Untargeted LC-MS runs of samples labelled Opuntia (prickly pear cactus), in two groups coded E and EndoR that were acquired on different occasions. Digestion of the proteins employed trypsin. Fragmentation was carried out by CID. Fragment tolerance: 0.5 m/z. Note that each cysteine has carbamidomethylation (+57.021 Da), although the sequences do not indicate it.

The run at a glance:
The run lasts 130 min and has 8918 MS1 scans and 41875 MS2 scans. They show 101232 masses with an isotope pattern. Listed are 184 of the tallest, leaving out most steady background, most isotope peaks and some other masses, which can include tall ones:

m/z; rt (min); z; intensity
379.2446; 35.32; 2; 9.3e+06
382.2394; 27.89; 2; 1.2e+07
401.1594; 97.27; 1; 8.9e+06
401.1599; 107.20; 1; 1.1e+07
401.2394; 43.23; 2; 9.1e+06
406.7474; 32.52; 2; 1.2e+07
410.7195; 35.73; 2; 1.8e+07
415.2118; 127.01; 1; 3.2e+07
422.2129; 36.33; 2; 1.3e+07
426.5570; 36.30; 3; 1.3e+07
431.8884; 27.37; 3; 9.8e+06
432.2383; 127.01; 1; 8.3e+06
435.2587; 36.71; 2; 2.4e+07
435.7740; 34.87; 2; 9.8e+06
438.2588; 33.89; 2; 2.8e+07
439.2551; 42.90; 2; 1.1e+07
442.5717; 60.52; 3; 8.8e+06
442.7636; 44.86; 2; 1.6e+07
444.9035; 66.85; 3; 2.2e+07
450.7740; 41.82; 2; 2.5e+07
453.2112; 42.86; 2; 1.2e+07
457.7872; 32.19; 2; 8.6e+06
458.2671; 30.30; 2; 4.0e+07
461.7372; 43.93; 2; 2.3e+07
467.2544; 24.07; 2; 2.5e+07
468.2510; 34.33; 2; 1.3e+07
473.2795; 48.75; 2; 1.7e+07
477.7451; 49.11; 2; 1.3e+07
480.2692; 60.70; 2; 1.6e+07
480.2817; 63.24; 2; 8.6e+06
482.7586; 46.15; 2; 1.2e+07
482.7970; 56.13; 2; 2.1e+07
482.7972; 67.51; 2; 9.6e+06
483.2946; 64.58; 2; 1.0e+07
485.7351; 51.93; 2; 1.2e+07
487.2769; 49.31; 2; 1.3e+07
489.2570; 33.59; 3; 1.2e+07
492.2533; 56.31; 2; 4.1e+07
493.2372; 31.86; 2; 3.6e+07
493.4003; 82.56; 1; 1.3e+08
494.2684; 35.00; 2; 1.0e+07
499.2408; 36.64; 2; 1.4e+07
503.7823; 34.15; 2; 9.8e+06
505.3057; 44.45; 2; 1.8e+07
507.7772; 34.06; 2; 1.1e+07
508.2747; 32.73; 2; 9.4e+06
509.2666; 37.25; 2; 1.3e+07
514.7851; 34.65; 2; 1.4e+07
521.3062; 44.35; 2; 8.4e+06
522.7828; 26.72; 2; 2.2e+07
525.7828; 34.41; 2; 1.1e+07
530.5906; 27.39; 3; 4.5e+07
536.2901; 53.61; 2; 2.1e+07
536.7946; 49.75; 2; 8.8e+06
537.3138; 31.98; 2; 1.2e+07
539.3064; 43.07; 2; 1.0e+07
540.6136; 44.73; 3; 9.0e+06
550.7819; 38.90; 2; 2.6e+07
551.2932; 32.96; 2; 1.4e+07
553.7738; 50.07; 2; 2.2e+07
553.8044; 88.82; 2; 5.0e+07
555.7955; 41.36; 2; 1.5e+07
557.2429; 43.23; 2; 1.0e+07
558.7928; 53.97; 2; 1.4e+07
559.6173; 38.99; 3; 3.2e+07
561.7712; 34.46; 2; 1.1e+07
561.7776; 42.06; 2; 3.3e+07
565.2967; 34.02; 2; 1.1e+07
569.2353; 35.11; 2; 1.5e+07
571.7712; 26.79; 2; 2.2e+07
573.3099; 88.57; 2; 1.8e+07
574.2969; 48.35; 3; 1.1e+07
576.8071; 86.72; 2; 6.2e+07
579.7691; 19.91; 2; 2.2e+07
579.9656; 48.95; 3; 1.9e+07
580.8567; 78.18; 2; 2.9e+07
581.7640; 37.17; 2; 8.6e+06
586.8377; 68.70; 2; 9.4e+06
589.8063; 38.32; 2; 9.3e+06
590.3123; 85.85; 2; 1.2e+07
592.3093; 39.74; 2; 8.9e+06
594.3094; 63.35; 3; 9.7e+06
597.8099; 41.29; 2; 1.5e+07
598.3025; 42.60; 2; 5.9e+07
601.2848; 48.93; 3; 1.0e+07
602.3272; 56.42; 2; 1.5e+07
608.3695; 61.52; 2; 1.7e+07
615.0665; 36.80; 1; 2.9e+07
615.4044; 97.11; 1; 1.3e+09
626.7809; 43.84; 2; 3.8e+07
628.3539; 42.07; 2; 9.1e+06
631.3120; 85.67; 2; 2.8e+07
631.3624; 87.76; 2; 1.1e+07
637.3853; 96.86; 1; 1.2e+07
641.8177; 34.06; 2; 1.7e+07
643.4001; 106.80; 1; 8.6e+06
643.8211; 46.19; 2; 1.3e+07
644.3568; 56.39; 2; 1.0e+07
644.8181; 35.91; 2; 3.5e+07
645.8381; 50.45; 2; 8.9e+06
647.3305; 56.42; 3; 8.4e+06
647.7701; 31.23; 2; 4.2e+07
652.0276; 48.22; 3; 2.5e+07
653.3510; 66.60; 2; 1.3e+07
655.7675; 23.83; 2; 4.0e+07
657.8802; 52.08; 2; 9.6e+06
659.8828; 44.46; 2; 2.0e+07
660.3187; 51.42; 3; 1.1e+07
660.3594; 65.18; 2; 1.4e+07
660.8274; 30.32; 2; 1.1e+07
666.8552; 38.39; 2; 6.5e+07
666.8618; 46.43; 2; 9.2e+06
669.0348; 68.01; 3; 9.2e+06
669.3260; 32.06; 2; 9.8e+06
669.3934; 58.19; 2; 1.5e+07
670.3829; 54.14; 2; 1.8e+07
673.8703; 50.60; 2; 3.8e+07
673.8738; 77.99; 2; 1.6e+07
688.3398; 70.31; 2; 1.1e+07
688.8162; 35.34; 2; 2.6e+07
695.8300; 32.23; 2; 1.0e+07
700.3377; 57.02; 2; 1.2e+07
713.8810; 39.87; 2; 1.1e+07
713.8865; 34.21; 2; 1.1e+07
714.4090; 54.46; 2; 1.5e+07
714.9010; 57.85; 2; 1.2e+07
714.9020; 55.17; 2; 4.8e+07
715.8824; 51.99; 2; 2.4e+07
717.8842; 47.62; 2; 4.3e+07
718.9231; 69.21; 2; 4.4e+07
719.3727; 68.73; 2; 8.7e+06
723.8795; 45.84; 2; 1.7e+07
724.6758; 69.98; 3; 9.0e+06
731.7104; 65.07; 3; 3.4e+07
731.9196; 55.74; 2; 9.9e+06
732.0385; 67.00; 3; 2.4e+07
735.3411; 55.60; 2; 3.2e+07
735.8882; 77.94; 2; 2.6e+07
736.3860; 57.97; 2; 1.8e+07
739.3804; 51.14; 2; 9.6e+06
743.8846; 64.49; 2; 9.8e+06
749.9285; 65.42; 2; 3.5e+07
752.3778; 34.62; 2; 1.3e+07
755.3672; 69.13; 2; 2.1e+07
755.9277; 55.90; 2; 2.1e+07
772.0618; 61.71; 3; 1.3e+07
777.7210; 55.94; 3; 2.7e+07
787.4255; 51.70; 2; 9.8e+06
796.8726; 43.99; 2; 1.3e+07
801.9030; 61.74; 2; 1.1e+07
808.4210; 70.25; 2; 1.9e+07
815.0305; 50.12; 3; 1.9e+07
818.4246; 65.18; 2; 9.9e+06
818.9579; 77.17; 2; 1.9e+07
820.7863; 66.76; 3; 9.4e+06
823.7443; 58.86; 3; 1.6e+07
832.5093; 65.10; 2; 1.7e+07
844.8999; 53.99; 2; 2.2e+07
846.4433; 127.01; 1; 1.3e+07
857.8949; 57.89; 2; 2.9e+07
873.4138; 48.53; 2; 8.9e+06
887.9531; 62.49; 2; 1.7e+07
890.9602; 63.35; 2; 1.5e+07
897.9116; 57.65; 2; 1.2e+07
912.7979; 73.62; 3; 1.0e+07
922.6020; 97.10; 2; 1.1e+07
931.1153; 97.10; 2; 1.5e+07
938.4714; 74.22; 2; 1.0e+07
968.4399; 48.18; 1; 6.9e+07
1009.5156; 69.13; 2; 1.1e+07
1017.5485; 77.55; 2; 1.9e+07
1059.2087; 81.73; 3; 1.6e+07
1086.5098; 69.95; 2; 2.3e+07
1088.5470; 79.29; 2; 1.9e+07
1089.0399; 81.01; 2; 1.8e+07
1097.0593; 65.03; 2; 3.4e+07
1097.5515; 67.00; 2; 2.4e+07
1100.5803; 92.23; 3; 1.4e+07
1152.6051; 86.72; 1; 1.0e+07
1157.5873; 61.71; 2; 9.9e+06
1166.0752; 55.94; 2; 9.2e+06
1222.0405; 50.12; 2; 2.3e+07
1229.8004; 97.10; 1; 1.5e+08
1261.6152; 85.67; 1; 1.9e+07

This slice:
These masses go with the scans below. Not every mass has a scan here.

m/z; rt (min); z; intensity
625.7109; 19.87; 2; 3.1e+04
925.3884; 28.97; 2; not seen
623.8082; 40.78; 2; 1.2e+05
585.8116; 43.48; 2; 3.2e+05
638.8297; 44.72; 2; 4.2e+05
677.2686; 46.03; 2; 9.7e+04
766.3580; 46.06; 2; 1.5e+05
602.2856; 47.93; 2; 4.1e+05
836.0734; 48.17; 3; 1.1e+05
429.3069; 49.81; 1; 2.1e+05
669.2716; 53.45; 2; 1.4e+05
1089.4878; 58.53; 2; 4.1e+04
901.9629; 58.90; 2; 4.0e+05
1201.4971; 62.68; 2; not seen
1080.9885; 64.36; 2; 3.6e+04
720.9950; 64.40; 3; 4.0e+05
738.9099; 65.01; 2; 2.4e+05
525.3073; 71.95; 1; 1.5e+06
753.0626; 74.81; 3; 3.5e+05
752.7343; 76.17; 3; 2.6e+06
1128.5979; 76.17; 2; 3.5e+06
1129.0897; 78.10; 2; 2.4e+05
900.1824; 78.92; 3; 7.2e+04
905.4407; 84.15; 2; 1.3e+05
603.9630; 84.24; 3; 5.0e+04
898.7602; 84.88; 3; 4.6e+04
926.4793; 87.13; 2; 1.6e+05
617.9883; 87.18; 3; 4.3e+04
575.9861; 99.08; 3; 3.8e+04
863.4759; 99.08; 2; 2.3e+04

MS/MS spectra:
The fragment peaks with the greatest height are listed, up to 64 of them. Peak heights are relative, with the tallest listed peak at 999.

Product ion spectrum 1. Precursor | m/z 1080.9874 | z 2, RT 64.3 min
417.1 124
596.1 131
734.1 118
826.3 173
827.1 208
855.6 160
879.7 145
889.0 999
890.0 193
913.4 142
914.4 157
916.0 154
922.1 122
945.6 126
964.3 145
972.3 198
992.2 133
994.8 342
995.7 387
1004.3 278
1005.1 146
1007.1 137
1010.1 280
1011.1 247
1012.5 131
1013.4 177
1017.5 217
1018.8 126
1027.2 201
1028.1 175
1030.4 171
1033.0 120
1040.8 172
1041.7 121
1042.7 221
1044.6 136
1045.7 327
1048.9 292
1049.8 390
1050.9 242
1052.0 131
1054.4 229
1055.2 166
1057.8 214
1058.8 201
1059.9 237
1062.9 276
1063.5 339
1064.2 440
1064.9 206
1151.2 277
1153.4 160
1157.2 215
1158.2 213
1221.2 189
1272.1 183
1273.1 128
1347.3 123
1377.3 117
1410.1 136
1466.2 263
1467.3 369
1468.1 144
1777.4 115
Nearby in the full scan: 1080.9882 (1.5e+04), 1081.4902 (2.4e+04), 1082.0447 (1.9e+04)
Fragment annotation: 417.1: y4, 596.1: b5, 734.1: b7-H2O, 826.3: y7, 889.0: b8, 890.0: b8 13C, 972.3: b17^2, 992.2: y9-H2O, 994.8: y17^2, 1004.3: b9, 1005.1: b9 13C, 1010.1: y9, 1151.2: b10, 1157.2: y10, 1272.1: y11, 1273.1: y11 13C, 1466.2: y13
Matches:
1) GDYFLVGHDFPSYMDAQAK: 0.99

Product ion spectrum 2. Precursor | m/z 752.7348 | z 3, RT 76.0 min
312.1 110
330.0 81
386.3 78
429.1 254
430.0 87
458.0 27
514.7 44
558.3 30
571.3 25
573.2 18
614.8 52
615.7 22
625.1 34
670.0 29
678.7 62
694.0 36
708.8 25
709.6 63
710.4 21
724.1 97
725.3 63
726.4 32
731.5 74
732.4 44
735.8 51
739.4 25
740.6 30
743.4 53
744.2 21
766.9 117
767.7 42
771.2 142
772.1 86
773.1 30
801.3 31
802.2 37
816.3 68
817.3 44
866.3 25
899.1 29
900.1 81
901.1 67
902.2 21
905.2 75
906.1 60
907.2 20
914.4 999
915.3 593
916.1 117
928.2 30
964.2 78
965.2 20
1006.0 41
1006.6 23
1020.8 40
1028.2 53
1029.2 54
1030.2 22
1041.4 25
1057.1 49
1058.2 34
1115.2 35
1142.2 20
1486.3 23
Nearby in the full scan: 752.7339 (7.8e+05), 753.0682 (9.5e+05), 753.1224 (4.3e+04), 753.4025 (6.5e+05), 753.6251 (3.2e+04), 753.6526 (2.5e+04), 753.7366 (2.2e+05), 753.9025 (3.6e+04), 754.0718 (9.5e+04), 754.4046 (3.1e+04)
Fragment annotation: 312.1: b3-H2O, 330.0: b3, 429.1: b4, 430.0: b4 13C, 458.0: y4, 558.3: b10^2, 571.3: y10^2, 573.2: y5, 614.8: b11^2, 625.1: b6, 678.7: b12^2, 709.6: y12^2, 724.1: b7, 743.4: b13^2, 766.9: y13^2, 771.2: y7, 772.1: y7 13C, 816.3: y14^2, 900.1: y8, 914.4: y16^2, 1006.0: b18^2, 1028.2: y9, 1041.4: b19^2, 1115.2: b10
Matches:
1) DTIVPVVNNYLQEPTDLVAR: 0.99

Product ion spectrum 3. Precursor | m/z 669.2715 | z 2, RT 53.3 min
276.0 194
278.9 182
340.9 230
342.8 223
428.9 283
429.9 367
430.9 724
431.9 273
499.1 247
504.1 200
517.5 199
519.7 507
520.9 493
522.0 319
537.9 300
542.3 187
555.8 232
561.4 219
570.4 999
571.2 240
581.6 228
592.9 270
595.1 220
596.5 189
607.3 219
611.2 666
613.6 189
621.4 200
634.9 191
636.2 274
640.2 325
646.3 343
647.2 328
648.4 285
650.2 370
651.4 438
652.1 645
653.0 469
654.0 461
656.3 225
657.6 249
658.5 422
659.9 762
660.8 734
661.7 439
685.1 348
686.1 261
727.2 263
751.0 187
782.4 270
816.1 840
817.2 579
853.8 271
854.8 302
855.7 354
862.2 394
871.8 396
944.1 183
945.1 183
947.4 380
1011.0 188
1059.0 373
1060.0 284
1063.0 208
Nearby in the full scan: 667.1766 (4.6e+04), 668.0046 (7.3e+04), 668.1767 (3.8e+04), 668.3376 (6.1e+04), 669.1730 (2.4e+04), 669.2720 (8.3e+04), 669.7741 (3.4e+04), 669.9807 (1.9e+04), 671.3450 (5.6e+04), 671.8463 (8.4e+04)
Fragment annotation: 276.0: y2, 278.9: b2, 504.1: b5-H2O, 537.9: y4, 634.9: b6-H2O, 659.9: parent-H2O^2, 685.1: y5, 816.1: y6, 944.1: y8, 1059.0: y9, 1060.0: y9 13C
Matches:
1) YDDGAMFFDEK: 0.99

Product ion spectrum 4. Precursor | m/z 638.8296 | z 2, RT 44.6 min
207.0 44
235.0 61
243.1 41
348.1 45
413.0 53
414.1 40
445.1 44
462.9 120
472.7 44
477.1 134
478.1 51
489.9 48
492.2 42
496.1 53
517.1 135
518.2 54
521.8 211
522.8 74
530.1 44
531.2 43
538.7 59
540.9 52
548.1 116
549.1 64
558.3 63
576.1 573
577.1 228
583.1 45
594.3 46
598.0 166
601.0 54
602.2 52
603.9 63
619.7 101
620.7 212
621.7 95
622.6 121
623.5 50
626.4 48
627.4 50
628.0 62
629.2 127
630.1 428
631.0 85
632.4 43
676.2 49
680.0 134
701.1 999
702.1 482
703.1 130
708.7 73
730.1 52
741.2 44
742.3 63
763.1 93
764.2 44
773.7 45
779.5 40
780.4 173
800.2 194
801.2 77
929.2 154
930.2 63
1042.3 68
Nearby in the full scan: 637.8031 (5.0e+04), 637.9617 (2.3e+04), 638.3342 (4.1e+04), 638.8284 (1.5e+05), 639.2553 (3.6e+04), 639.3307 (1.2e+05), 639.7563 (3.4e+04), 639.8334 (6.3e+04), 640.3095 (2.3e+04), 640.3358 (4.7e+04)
Fragment annotation: 207.0: a2, 235.0: b2, 348.1: b3, 477.1: b4, 478.1: b4 13C, 517.1: y4, 518.2: y4 13C, 521.8: y9^2, 548.1: a5 or y10-H2O^2, 576.1: b5, 577.1: b5 13C, 701.1: y6, 702.1: y6 13C, 742.3: b7-H2O, 800.2: y7, 801.2: y7 13C, 929.2: y8, 930.2: y8 13C
Matches:
1) YAIEVPSEVNR: 0.99

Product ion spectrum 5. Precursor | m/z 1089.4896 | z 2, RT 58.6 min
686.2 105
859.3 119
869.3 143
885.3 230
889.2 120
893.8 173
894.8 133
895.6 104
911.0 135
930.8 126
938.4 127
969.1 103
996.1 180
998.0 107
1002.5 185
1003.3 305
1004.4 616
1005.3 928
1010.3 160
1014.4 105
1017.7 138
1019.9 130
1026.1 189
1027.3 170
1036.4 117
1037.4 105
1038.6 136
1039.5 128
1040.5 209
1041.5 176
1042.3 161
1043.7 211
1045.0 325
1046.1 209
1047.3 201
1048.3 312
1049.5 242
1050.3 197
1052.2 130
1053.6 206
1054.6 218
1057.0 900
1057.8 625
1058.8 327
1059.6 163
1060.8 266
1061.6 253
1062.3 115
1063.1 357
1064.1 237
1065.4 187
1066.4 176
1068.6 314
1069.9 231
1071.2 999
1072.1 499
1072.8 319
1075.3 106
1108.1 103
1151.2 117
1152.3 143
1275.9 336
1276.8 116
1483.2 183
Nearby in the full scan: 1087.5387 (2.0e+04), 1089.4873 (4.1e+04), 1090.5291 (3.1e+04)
Fragment annotation: nothing assigned
Matches: no reliable match

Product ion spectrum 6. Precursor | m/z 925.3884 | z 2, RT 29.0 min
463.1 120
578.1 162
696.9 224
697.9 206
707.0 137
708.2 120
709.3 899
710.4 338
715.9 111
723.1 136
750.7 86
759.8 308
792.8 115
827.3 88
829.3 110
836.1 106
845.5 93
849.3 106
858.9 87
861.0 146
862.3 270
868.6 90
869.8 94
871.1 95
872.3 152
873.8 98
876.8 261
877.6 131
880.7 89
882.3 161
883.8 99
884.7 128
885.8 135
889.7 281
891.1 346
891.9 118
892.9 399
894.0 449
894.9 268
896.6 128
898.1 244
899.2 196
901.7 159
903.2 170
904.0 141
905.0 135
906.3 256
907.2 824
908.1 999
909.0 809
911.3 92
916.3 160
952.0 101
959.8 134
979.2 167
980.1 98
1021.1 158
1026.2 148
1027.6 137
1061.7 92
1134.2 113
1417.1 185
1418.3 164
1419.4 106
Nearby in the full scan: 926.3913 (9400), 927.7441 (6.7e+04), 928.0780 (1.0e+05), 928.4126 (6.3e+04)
Fragment annotation: 463.1: y4, 578.1: y5, 707.0: y6, 709.3: y13^2, 759.8: y14^2, 829.3: b8, 836.1: y7, 907.2: y8, 916.3: parent-H2O^2, 1021.1: y9, 1134.2: y10
Matches:
1) TDDTPGELNAEEN[Deamidated]SSNR: 0.80
2) TDDTPGELNAEENSSN[Deamidated]R: 0.20
The site of the modification is ambiguous.

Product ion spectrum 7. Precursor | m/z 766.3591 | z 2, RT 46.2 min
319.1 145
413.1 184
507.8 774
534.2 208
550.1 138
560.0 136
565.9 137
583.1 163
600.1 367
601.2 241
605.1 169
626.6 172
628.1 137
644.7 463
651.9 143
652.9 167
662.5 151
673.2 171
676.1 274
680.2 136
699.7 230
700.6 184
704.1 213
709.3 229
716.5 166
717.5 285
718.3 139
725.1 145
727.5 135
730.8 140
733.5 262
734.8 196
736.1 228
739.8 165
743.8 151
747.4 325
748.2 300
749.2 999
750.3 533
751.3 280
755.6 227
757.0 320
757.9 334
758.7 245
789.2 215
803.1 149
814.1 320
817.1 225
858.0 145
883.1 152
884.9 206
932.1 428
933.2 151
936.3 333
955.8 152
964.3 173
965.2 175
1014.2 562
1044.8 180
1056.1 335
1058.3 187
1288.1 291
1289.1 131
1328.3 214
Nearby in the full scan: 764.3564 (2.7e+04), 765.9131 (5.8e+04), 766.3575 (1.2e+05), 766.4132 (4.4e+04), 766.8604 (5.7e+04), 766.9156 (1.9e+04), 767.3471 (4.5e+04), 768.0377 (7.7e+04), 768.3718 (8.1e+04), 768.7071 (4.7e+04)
Fragment annotation: 600.1: b5, 673.2: y12^2, 757.0: parent-H2O^2, 883.1: b7, 932.1: y8, 933.2: y8 13C, 1288.1: b11, 1289.1: b11 13C, 1328.3: y12-NH3
Matches:
1) WANNNPWGYQGKP: 0.90

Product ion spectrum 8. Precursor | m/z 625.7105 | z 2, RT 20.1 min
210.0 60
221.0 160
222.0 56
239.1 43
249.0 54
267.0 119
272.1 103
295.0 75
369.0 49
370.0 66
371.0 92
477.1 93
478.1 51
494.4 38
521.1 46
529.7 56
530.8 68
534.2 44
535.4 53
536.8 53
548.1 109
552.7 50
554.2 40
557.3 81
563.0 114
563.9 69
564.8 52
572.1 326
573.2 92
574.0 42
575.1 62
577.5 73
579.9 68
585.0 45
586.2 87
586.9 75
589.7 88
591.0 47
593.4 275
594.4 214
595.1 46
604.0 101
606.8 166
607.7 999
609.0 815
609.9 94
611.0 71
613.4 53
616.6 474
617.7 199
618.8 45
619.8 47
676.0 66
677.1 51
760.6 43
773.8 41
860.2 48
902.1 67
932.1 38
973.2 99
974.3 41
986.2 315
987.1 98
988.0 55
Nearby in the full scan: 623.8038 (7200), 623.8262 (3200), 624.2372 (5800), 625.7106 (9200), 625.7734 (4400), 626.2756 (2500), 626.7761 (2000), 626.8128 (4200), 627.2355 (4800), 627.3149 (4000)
Fragment annotation: nothing assigned
Matches: unidentified

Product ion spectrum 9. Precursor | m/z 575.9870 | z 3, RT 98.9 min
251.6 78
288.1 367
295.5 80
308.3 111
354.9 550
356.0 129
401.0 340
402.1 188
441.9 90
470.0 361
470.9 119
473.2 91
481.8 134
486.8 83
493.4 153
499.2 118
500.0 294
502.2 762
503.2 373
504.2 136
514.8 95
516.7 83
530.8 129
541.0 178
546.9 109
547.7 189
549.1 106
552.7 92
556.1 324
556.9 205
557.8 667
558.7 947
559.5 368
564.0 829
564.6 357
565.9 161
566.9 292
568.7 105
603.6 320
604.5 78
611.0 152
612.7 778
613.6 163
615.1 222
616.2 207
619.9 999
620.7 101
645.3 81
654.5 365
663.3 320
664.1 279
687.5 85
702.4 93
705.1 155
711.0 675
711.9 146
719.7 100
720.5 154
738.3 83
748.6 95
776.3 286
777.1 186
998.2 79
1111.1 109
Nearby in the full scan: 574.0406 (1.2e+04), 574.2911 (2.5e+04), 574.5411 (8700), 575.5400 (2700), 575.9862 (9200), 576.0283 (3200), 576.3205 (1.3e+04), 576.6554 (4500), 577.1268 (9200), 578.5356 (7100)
Fragment annotation: 251.6: y4^2, 288.1: y2, 308.3: y5^2, 401.0: y3, 470.0: b5-H2O, 470.9: b5-H2O 13C, 481.8: y8^2, 500.0: b9^2, 502.2: y4, 556.1: b10^2, 603.6: b11-H2O^2, 612.7: b11^2, 615.1: y5, 619.9: y10^2, 663.3: b12^2, 705.1: y12^2, 711.0: b13-H2O^2, 719.7: b13^2, 748.6: y13^2, 776.3: b14^2, 998.2: b9
Matches:
1) ETSGLFEYALLTILR: 0.99

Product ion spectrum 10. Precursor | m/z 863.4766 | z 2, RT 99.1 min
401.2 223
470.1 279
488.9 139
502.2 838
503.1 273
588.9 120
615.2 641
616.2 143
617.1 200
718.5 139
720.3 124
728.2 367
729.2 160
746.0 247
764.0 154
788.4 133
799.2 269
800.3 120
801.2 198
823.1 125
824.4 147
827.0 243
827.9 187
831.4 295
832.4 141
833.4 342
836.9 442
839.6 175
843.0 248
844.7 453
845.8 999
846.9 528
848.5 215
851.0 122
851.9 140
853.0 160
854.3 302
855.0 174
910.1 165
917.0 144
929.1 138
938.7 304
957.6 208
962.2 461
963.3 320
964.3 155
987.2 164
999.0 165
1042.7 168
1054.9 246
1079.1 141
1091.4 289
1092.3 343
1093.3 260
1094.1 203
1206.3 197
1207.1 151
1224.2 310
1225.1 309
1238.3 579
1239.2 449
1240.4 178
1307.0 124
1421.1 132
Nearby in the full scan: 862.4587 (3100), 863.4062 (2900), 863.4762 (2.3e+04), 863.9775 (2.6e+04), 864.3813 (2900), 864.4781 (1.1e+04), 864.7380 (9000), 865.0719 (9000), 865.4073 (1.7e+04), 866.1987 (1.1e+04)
The same neutral mass as scan 9, in a different charge state and at about the same time. The peaks in common include that scan's y3, y4 and y5.
Fragment annotation: 401.2: y3, 470.1: b5-H2O, 502.2: y4, 503.1: y4 13C, 615.2: y5, 616.2: y5 13C, 617.1: b6-H2O, 728.2: y6, 729.2: y6 13C, 746.0: b7-H2O, 764.0: b7, 799.2: y7, 800.3: y7 13C, 854.3: parent-H2O^2, 962.2: y8, 963.3: y8 13C, 1091.4: y9, 1206.3: b11-H2O, 1207.1: b11-H2O 13C, 1224.2: b11, 1238.3: y10, 1239.2: y10 13C
Matches:
1) ETSGLFEYALLTILR: 0.99

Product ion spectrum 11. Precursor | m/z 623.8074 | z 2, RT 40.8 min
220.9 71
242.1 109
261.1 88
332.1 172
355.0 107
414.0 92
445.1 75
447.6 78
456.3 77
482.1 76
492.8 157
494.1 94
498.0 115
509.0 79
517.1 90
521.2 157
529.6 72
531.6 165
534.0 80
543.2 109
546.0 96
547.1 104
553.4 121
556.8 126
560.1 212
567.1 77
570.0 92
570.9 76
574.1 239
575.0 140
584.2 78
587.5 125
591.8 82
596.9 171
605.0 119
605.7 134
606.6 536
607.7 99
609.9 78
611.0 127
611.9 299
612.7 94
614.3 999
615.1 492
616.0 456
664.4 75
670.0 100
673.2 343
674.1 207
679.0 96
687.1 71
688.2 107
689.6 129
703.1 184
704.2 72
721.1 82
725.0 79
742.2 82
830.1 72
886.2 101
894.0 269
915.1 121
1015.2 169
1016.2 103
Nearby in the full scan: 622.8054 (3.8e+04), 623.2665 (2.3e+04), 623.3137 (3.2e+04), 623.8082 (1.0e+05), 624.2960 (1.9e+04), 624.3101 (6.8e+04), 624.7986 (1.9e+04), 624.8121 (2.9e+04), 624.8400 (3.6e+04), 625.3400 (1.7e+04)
Fragment annotation: 261.1: y2, 332.1: y3, 445.1: y4, 560.1: y5, 574.1: b5, 673.2: y6, 687.1: b6, 886.2: y8, 915.1: b8, 1015.2: y9, 1016.2: y9 13C
Matches:
1) ACENVLDIANK: 0.99

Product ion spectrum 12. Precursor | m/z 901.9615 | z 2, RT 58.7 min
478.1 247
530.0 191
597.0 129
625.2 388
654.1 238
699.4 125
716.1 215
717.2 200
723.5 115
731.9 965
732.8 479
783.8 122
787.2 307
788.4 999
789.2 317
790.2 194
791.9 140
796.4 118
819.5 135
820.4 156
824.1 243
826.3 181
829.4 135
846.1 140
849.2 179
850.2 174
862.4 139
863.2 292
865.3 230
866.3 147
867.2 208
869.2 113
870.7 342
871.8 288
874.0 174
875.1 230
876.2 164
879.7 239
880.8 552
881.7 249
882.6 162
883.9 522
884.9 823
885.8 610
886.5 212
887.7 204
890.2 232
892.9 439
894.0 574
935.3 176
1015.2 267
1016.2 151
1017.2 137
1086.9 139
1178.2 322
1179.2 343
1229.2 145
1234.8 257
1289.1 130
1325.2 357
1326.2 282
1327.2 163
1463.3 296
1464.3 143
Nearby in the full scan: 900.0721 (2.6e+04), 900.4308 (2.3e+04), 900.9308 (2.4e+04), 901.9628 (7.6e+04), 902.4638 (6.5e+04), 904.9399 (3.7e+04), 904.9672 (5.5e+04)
Fragment annotation: nothing assigned
Matches: none found

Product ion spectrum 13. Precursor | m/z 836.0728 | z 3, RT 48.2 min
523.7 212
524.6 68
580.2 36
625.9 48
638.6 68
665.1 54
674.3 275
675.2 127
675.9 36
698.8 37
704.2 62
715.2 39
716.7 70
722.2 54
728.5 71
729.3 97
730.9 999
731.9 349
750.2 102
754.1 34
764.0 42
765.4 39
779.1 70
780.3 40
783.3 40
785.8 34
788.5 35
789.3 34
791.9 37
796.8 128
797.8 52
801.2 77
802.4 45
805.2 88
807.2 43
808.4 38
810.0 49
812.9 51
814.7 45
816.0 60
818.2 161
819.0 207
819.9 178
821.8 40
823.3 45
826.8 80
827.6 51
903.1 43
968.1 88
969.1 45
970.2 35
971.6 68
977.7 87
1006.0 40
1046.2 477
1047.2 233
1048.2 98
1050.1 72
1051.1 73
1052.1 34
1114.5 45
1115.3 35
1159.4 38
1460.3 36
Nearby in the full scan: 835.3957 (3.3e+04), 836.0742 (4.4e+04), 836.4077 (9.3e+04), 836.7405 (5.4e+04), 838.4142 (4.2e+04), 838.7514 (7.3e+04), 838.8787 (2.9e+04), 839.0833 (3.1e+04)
Fragment annotation: 523.7: y10^2, 674.3: b12^2, 729.3: y14^2, 730.9: b13^2, 1046.2: y10, 1047.2: y10 13C
Matches:
1) SVEM[Oxidation]HHEALPEALPGDNVGFNVK: 0.80
2) other: 0.20

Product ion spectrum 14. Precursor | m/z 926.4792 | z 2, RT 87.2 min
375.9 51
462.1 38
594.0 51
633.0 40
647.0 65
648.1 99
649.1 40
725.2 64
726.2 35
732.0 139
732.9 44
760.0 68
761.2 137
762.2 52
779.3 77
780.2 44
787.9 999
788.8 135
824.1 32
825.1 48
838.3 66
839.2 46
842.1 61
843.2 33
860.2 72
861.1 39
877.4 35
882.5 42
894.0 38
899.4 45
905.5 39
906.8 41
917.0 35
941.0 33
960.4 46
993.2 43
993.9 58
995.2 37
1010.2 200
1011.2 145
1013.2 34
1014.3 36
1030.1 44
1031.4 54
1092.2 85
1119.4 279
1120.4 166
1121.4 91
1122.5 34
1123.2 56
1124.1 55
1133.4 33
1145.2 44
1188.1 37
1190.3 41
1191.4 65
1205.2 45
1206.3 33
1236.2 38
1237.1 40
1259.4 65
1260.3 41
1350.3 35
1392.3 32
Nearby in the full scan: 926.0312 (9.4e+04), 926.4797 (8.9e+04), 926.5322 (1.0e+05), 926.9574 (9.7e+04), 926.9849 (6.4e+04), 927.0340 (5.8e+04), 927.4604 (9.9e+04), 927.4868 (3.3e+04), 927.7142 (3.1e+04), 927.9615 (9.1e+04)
Fragment annotation: 647.0: y5, 760.0: y6, 824.1: b7-H2O, 825.1: b7-NH3, 842.1: b7, 843.2: b7 13C, 993.2: y8-NH3, 1010.2: y8, 1011.2: y8 13C, 1092.2: b9, 1123.2: y9
Matches:
1) TQSWLLISYLDEDLR: 0.90

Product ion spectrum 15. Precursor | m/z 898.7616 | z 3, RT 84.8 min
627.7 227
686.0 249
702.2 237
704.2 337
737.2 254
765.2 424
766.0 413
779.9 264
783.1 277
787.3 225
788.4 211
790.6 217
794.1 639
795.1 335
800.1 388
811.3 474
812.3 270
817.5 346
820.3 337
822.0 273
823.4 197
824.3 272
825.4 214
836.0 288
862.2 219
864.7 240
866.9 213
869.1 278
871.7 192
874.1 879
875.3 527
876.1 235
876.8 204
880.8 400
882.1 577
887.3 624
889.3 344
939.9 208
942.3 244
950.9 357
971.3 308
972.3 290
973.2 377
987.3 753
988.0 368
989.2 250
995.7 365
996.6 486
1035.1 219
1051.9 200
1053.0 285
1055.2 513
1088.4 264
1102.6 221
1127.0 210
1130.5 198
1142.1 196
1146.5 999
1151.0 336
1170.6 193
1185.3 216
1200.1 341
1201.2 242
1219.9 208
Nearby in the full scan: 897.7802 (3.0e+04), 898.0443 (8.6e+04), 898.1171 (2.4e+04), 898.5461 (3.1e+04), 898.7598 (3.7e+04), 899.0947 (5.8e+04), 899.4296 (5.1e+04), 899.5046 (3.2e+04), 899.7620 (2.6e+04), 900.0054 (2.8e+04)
Fragment annotation: 627.7: y10^2, 704.2: b7, 765.2: y13^2, 794.1: y6, 795.1: y6 13C, 820.3: b16^2, 822.0: y14^2, 950.9: b18^2, 995.7: y17^2, 1055.2: y8, 1219.9: y21^2
Matches:
1) LAATYALYNALGFAQANFNNDM[Oxidation]ER: 0.90

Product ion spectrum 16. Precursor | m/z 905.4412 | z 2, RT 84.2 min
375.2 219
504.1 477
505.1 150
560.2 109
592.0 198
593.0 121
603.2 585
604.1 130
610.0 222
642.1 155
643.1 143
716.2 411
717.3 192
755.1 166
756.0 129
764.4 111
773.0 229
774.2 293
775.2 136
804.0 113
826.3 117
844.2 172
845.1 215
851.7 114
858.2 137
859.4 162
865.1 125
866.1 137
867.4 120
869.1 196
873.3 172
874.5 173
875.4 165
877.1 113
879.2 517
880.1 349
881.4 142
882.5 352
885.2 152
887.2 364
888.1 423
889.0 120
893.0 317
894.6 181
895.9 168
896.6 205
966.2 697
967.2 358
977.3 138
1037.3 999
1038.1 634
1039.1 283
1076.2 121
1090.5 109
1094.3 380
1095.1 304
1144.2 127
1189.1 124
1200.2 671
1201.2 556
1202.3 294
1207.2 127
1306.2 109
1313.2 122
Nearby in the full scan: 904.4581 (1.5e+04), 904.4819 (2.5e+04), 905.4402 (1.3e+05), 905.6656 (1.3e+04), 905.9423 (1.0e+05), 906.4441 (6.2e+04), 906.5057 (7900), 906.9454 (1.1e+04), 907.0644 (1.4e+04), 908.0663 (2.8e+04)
Fragment annotation: 375.2: y3, 504.1: y4, 505.1: y4 13C, 592.0: b5-H2O, 603.2: y5, 604.1: y5 13C, 610.0: b5, 716.2: y6, 717.3: y6 13C, 755.1: b6-H2O, 773.0: b6, 844.2: b7, 879.2: y7, 880.1: y7 13C, 966.2: y8, 967.2: y8 13C, 1037.3: y9, 1038.1: y9 13C, 1076.2: b9-H2O, 1094.3: b9, 1200.2: y10, 1201.2: y10 13C, 1207.2: b10, 1306.2: b11
Matches:
1) YSMDLYASYIVESLR: 0.99

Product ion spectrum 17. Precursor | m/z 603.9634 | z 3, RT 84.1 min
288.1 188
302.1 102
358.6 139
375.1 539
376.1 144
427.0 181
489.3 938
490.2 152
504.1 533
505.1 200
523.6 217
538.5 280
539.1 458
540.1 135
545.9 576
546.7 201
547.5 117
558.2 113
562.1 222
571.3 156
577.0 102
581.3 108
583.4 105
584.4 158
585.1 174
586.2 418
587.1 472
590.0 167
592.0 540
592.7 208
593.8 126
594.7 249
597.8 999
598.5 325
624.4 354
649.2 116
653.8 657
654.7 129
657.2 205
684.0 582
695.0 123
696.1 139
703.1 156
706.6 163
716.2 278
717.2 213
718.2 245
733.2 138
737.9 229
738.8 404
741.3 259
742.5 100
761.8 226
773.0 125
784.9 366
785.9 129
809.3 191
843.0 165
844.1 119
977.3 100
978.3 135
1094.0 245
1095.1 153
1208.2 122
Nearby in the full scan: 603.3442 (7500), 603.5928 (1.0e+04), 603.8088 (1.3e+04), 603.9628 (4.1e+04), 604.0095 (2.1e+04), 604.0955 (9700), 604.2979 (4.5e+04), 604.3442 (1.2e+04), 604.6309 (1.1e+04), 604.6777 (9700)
Same neutral mass as scan 16, in a different charge state and at about the same time. Recurring here: that scan's b6, y3, y4 and y6.
Fragment annotation: 288.1: y2, 302.1: y5^2, 358.6: y6^2, 375.1: y3, 376.1: y3 13C, 504.1: y4, 505.1: y4 13C, 585.1: y5-H2O, 597.8: parent-H2O^3, 653.8: b11^2, 657.2: y11^2, 716.2: y6, 718.2: b12^2, 761.8: b13^2, 773.0: b6, 809.3: b14-H2O^2
Matches:
1) YSMDLYASYIVESLR: 0.99

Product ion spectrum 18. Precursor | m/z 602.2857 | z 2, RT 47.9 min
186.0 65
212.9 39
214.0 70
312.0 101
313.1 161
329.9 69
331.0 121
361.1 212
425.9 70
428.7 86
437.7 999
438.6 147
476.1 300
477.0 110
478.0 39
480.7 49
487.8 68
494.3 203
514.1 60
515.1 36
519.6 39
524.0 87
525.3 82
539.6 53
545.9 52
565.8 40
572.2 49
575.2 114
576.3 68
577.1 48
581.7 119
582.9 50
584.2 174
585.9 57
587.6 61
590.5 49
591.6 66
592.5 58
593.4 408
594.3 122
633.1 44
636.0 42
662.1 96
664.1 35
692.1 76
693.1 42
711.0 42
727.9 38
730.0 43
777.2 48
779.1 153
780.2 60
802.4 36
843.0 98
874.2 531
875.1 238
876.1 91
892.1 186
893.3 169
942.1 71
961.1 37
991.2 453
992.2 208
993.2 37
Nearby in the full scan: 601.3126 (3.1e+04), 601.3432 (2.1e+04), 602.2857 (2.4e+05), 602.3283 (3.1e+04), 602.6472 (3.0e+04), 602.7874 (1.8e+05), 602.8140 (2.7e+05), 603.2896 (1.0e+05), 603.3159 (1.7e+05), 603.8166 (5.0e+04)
Fragment annotation: 312.0: b3-H2O, 329.9: b3, 361.1: y2, 428.7: y7-H2O^2, 437.7: y7^2, 476.1: y3, 477.0: y3 13C, 494.3: y8^2, 514.1: a5, 524.0: b5-H2O, 575.2: y4, 593.4: parent-H2O^2, 662.1: y5, 777.2: y6, 843.0: b8, 874.2: y7, 875.1: y7 13C
Matches:
1) ESLPDSVDWR: 0.99

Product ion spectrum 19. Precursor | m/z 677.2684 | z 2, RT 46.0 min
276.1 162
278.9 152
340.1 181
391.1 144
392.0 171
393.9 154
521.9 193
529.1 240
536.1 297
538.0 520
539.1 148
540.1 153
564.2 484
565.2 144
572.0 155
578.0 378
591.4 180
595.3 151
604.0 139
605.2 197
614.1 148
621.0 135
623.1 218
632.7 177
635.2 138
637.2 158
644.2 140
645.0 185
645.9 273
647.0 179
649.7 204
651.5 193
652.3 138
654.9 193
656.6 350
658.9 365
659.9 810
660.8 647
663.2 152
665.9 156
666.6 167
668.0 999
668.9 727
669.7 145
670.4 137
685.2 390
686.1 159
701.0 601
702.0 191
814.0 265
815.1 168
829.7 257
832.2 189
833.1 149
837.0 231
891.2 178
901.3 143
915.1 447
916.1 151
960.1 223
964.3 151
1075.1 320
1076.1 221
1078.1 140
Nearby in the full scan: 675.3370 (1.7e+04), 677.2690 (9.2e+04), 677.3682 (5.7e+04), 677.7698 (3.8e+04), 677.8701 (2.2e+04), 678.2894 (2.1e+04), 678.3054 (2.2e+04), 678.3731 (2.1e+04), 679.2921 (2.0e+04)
Relative to scan 3, the neutral mass is about 15.99 Da heavier. Shared peaks include that scan's b2, y4 and y5. Moved by the same mass: scan 3's y6 to 832.2, y8 to 960.1, y9 to 1075.1.
Fragment annotation: 278.9: b2, 393.9: b3, 521.9: b5, 538.0: y4, 539.1: y4 13C, 668.0: parent-H2O^2, 685.2: y5, 686.1: y5 13C, 832.2: y6, 960.1: y8, 1075.1: y9, 1076.1: y9 13C, 1078.1: b9
Matches:
1) YDDGAM[Oxidation]FFDEK: 0.99

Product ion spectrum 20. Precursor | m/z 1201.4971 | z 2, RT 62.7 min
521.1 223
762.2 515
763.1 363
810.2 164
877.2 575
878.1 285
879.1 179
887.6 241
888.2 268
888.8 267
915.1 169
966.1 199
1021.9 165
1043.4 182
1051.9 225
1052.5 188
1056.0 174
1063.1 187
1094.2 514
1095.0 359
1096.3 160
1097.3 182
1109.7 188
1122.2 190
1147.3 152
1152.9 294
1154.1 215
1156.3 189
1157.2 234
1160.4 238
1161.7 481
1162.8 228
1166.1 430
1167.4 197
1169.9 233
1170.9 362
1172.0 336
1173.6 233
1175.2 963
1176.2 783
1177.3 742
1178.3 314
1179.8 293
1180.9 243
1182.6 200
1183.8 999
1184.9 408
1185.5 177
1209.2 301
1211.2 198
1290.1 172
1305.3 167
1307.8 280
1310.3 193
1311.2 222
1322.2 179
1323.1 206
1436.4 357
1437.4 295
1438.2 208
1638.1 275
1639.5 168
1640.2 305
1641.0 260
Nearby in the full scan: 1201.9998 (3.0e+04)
Fragment annotation: 521.1: y4, 762.2: y7, 877.2: y8, 878.1: y8 13C, 966.1: b9, 1051.9: y19^2, 1063.1: b10-NH3, 1094.2: y10, 1095.0: y10 13C, 1175.2: b11-H2O, 1176.2: b11-H2O 13C, 1209.2: y11, 1305.3: y12-NH3, 1436.4: y13, 1437.4: y13 13C, 1640.2: b15, 1641.0: b15 13C
Matches:
1) EGICGSCAMNIDGCN[Deamidated]GLACLTK: 0.60
2) other: 0.40

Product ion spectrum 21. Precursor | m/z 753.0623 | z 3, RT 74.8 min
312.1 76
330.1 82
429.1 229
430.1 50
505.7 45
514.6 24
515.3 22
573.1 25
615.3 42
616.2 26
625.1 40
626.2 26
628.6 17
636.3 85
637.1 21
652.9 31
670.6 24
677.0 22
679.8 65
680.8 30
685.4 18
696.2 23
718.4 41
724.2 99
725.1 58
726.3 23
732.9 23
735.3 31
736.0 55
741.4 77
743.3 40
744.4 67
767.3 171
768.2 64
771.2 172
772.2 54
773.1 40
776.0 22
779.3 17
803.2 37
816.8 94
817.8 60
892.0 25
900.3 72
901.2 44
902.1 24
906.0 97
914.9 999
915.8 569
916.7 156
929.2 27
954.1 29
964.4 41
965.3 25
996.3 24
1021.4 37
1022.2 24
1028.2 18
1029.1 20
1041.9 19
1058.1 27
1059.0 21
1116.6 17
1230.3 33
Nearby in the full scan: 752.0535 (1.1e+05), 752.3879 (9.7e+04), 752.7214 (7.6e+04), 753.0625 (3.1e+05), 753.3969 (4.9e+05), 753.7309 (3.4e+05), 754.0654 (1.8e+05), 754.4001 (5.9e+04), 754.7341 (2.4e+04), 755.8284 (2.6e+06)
Compared with scan 2, the neutral mass is about 0.98 Da heavier. Shared peaks include that scan's b4, b7, b11^2, y5, y7, y13^2, y14^2 and y16^2.
Fragment annotation: 330.1: b3, 429.1: b4, 430.1: b4 13C, 573.1: y5, 615.3: b11^2, 724.2: b7, 725.1: b7 13C, 767.3: y13^2, 771.2: y7, 772.2: y7 13C, 816.8: y14^2, 906.0: y16-H2O^2, 914.9: y16^2, 964.4: y17^2
Matches:
1) DTIVPVVNN[Deamidated]YLQEPTDLVAR: 0.60
2) DTIVPVVN[Deamidated]NYLQEPTDLVAR: 0.40
The site of the modification is ambiguous.

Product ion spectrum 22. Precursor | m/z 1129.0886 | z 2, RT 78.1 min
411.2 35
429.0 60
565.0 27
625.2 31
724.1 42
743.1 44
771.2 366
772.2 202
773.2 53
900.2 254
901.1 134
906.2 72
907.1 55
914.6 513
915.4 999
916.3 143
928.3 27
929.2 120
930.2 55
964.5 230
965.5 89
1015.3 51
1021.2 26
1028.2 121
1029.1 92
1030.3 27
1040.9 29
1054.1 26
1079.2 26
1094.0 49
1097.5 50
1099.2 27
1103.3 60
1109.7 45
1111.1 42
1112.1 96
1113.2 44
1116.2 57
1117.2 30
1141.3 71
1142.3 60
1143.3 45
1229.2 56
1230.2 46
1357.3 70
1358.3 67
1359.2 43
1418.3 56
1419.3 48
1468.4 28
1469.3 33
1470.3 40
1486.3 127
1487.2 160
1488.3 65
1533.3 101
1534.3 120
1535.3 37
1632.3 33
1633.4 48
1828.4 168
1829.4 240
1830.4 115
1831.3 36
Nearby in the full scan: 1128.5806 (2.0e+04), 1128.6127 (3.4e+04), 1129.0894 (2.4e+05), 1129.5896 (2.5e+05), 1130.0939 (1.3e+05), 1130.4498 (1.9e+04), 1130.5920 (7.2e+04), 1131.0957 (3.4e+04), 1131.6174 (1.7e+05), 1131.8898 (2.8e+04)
Relative to scan 2, the neutral mass is about 0.98 Da heavier. The peaks in common include scan 2's b4, b6, b7, y7, y8 and y9.
Fragment annotation: 429.0: b4, 625.2: b6, 724.1: b7, 771.2: y7, 772.2: y7 13C, 900.2: y8, 901.1: y8 13C, 915.4: y16^2, 964.5: y17^2, 1028.2: y9, 1029.1: y9 13C, 1099.2: b10-NH3, 1116.2: b10, 1117.2: b10 13C, 1141.3: y10, 1142.3: y10 13C, 1229.2: b11, 1230.2: b11 13C, 1357.3: b12, 1358.3: b12 13C, 1418.3: y12, 1419.3: y12 13C, 1468.4: b13-H2O, 1469.3: b13-NH3, 1486.3: b13, 1533.3: y13, 1534.3: y13 13C
Matches:
1) DTIVPVVN[Deamidated]NYLQEPTDLVAR: 0.60
2) DTIVPVVNN[Deamidated]YLQEPTDLVAR: 0.35
The site of the modification is ambiguous.

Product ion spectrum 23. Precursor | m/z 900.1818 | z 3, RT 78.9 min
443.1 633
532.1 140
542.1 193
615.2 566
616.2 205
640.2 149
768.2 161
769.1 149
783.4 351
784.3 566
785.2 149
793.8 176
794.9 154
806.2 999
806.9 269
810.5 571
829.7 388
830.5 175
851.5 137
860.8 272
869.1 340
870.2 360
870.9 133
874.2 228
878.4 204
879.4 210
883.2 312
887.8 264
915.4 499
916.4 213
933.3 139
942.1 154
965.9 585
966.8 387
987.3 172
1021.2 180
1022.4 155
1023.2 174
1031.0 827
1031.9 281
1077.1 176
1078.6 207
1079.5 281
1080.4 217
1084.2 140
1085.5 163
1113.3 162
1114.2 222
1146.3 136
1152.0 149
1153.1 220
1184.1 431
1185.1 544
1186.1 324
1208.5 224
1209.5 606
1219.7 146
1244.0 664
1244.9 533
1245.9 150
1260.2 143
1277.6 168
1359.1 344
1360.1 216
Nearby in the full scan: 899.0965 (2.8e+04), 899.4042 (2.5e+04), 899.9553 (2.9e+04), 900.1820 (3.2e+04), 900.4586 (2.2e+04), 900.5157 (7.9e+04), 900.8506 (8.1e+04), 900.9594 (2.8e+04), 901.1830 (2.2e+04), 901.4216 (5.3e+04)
Fragment annotation: 532.1: y4, 542.1: b5, 768.2: b7, 810.5: y14^2, 829.7: b15^2, 851.5: b8-H2O, 879.4: b16^2, 915.4: y16^2, 965.9: y17^2, 1079.5: b10, 1080.4: b10 13C, 1084.2: b20^2
Matches:
1) AQQTIILTPIPQPQQVPILSPPYR: 0.90

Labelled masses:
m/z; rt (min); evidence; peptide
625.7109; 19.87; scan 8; unassigned
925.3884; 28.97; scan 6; TDDTPGELNAEEN[Deamidated]SSNR (site uncertain)
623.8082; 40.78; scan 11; ACENVLDIANK
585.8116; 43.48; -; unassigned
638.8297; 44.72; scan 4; YAIEVPSEVNR
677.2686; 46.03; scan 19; YDDGAM[Oxidation]FFDEK
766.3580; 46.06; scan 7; WANNNPWGYQGKP
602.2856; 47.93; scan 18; ESLPDSVDWR
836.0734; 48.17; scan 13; SVEM[Oxidation]HHEALPEALPGDNVGFNVK (uncertain)
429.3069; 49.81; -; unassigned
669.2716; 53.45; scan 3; YDDGAMFFDEK
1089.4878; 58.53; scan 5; unassigned
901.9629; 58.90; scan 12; unassigned
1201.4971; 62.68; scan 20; EGICGSCAMNIDGCN[Deamidated]GLACLTK (uncertain)
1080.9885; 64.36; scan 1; GDYFLVGHDFPSYMDAQAK
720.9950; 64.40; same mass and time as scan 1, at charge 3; GDYFLVGHDFPSYMDAQAK
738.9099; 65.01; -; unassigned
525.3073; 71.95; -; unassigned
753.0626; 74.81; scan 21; DTIVPVVNN[Deamidated]YLQEPTDLVAR (site uncertain)
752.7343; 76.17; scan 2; DTIVPVVNNYLQEPTDLVAR
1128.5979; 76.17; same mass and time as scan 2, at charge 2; DTIVPVVNNYLQEPTDLVAR
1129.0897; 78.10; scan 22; DTIVPVVN[Deamidated]NYLQEPTDLVAR (site uncertain)
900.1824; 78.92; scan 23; AQQTIILTPIPQPQQVPILSPPYR
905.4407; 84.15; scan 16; YSMDLYASYIVESLR
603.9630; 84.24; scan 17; YSMDLYASYIVESLR
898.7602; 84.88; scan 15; LAATYALYNALGFAQANFNNDM[Oxidation]ER
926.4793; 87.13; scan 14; TQSWLLISYLDEDLR
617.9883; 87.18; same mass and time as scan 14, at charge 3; TQSWLLISYLDEDLR
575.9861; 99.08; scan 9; ETSGLFEYALLTILR
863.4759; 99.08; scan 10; ETSGLFEYALLTILR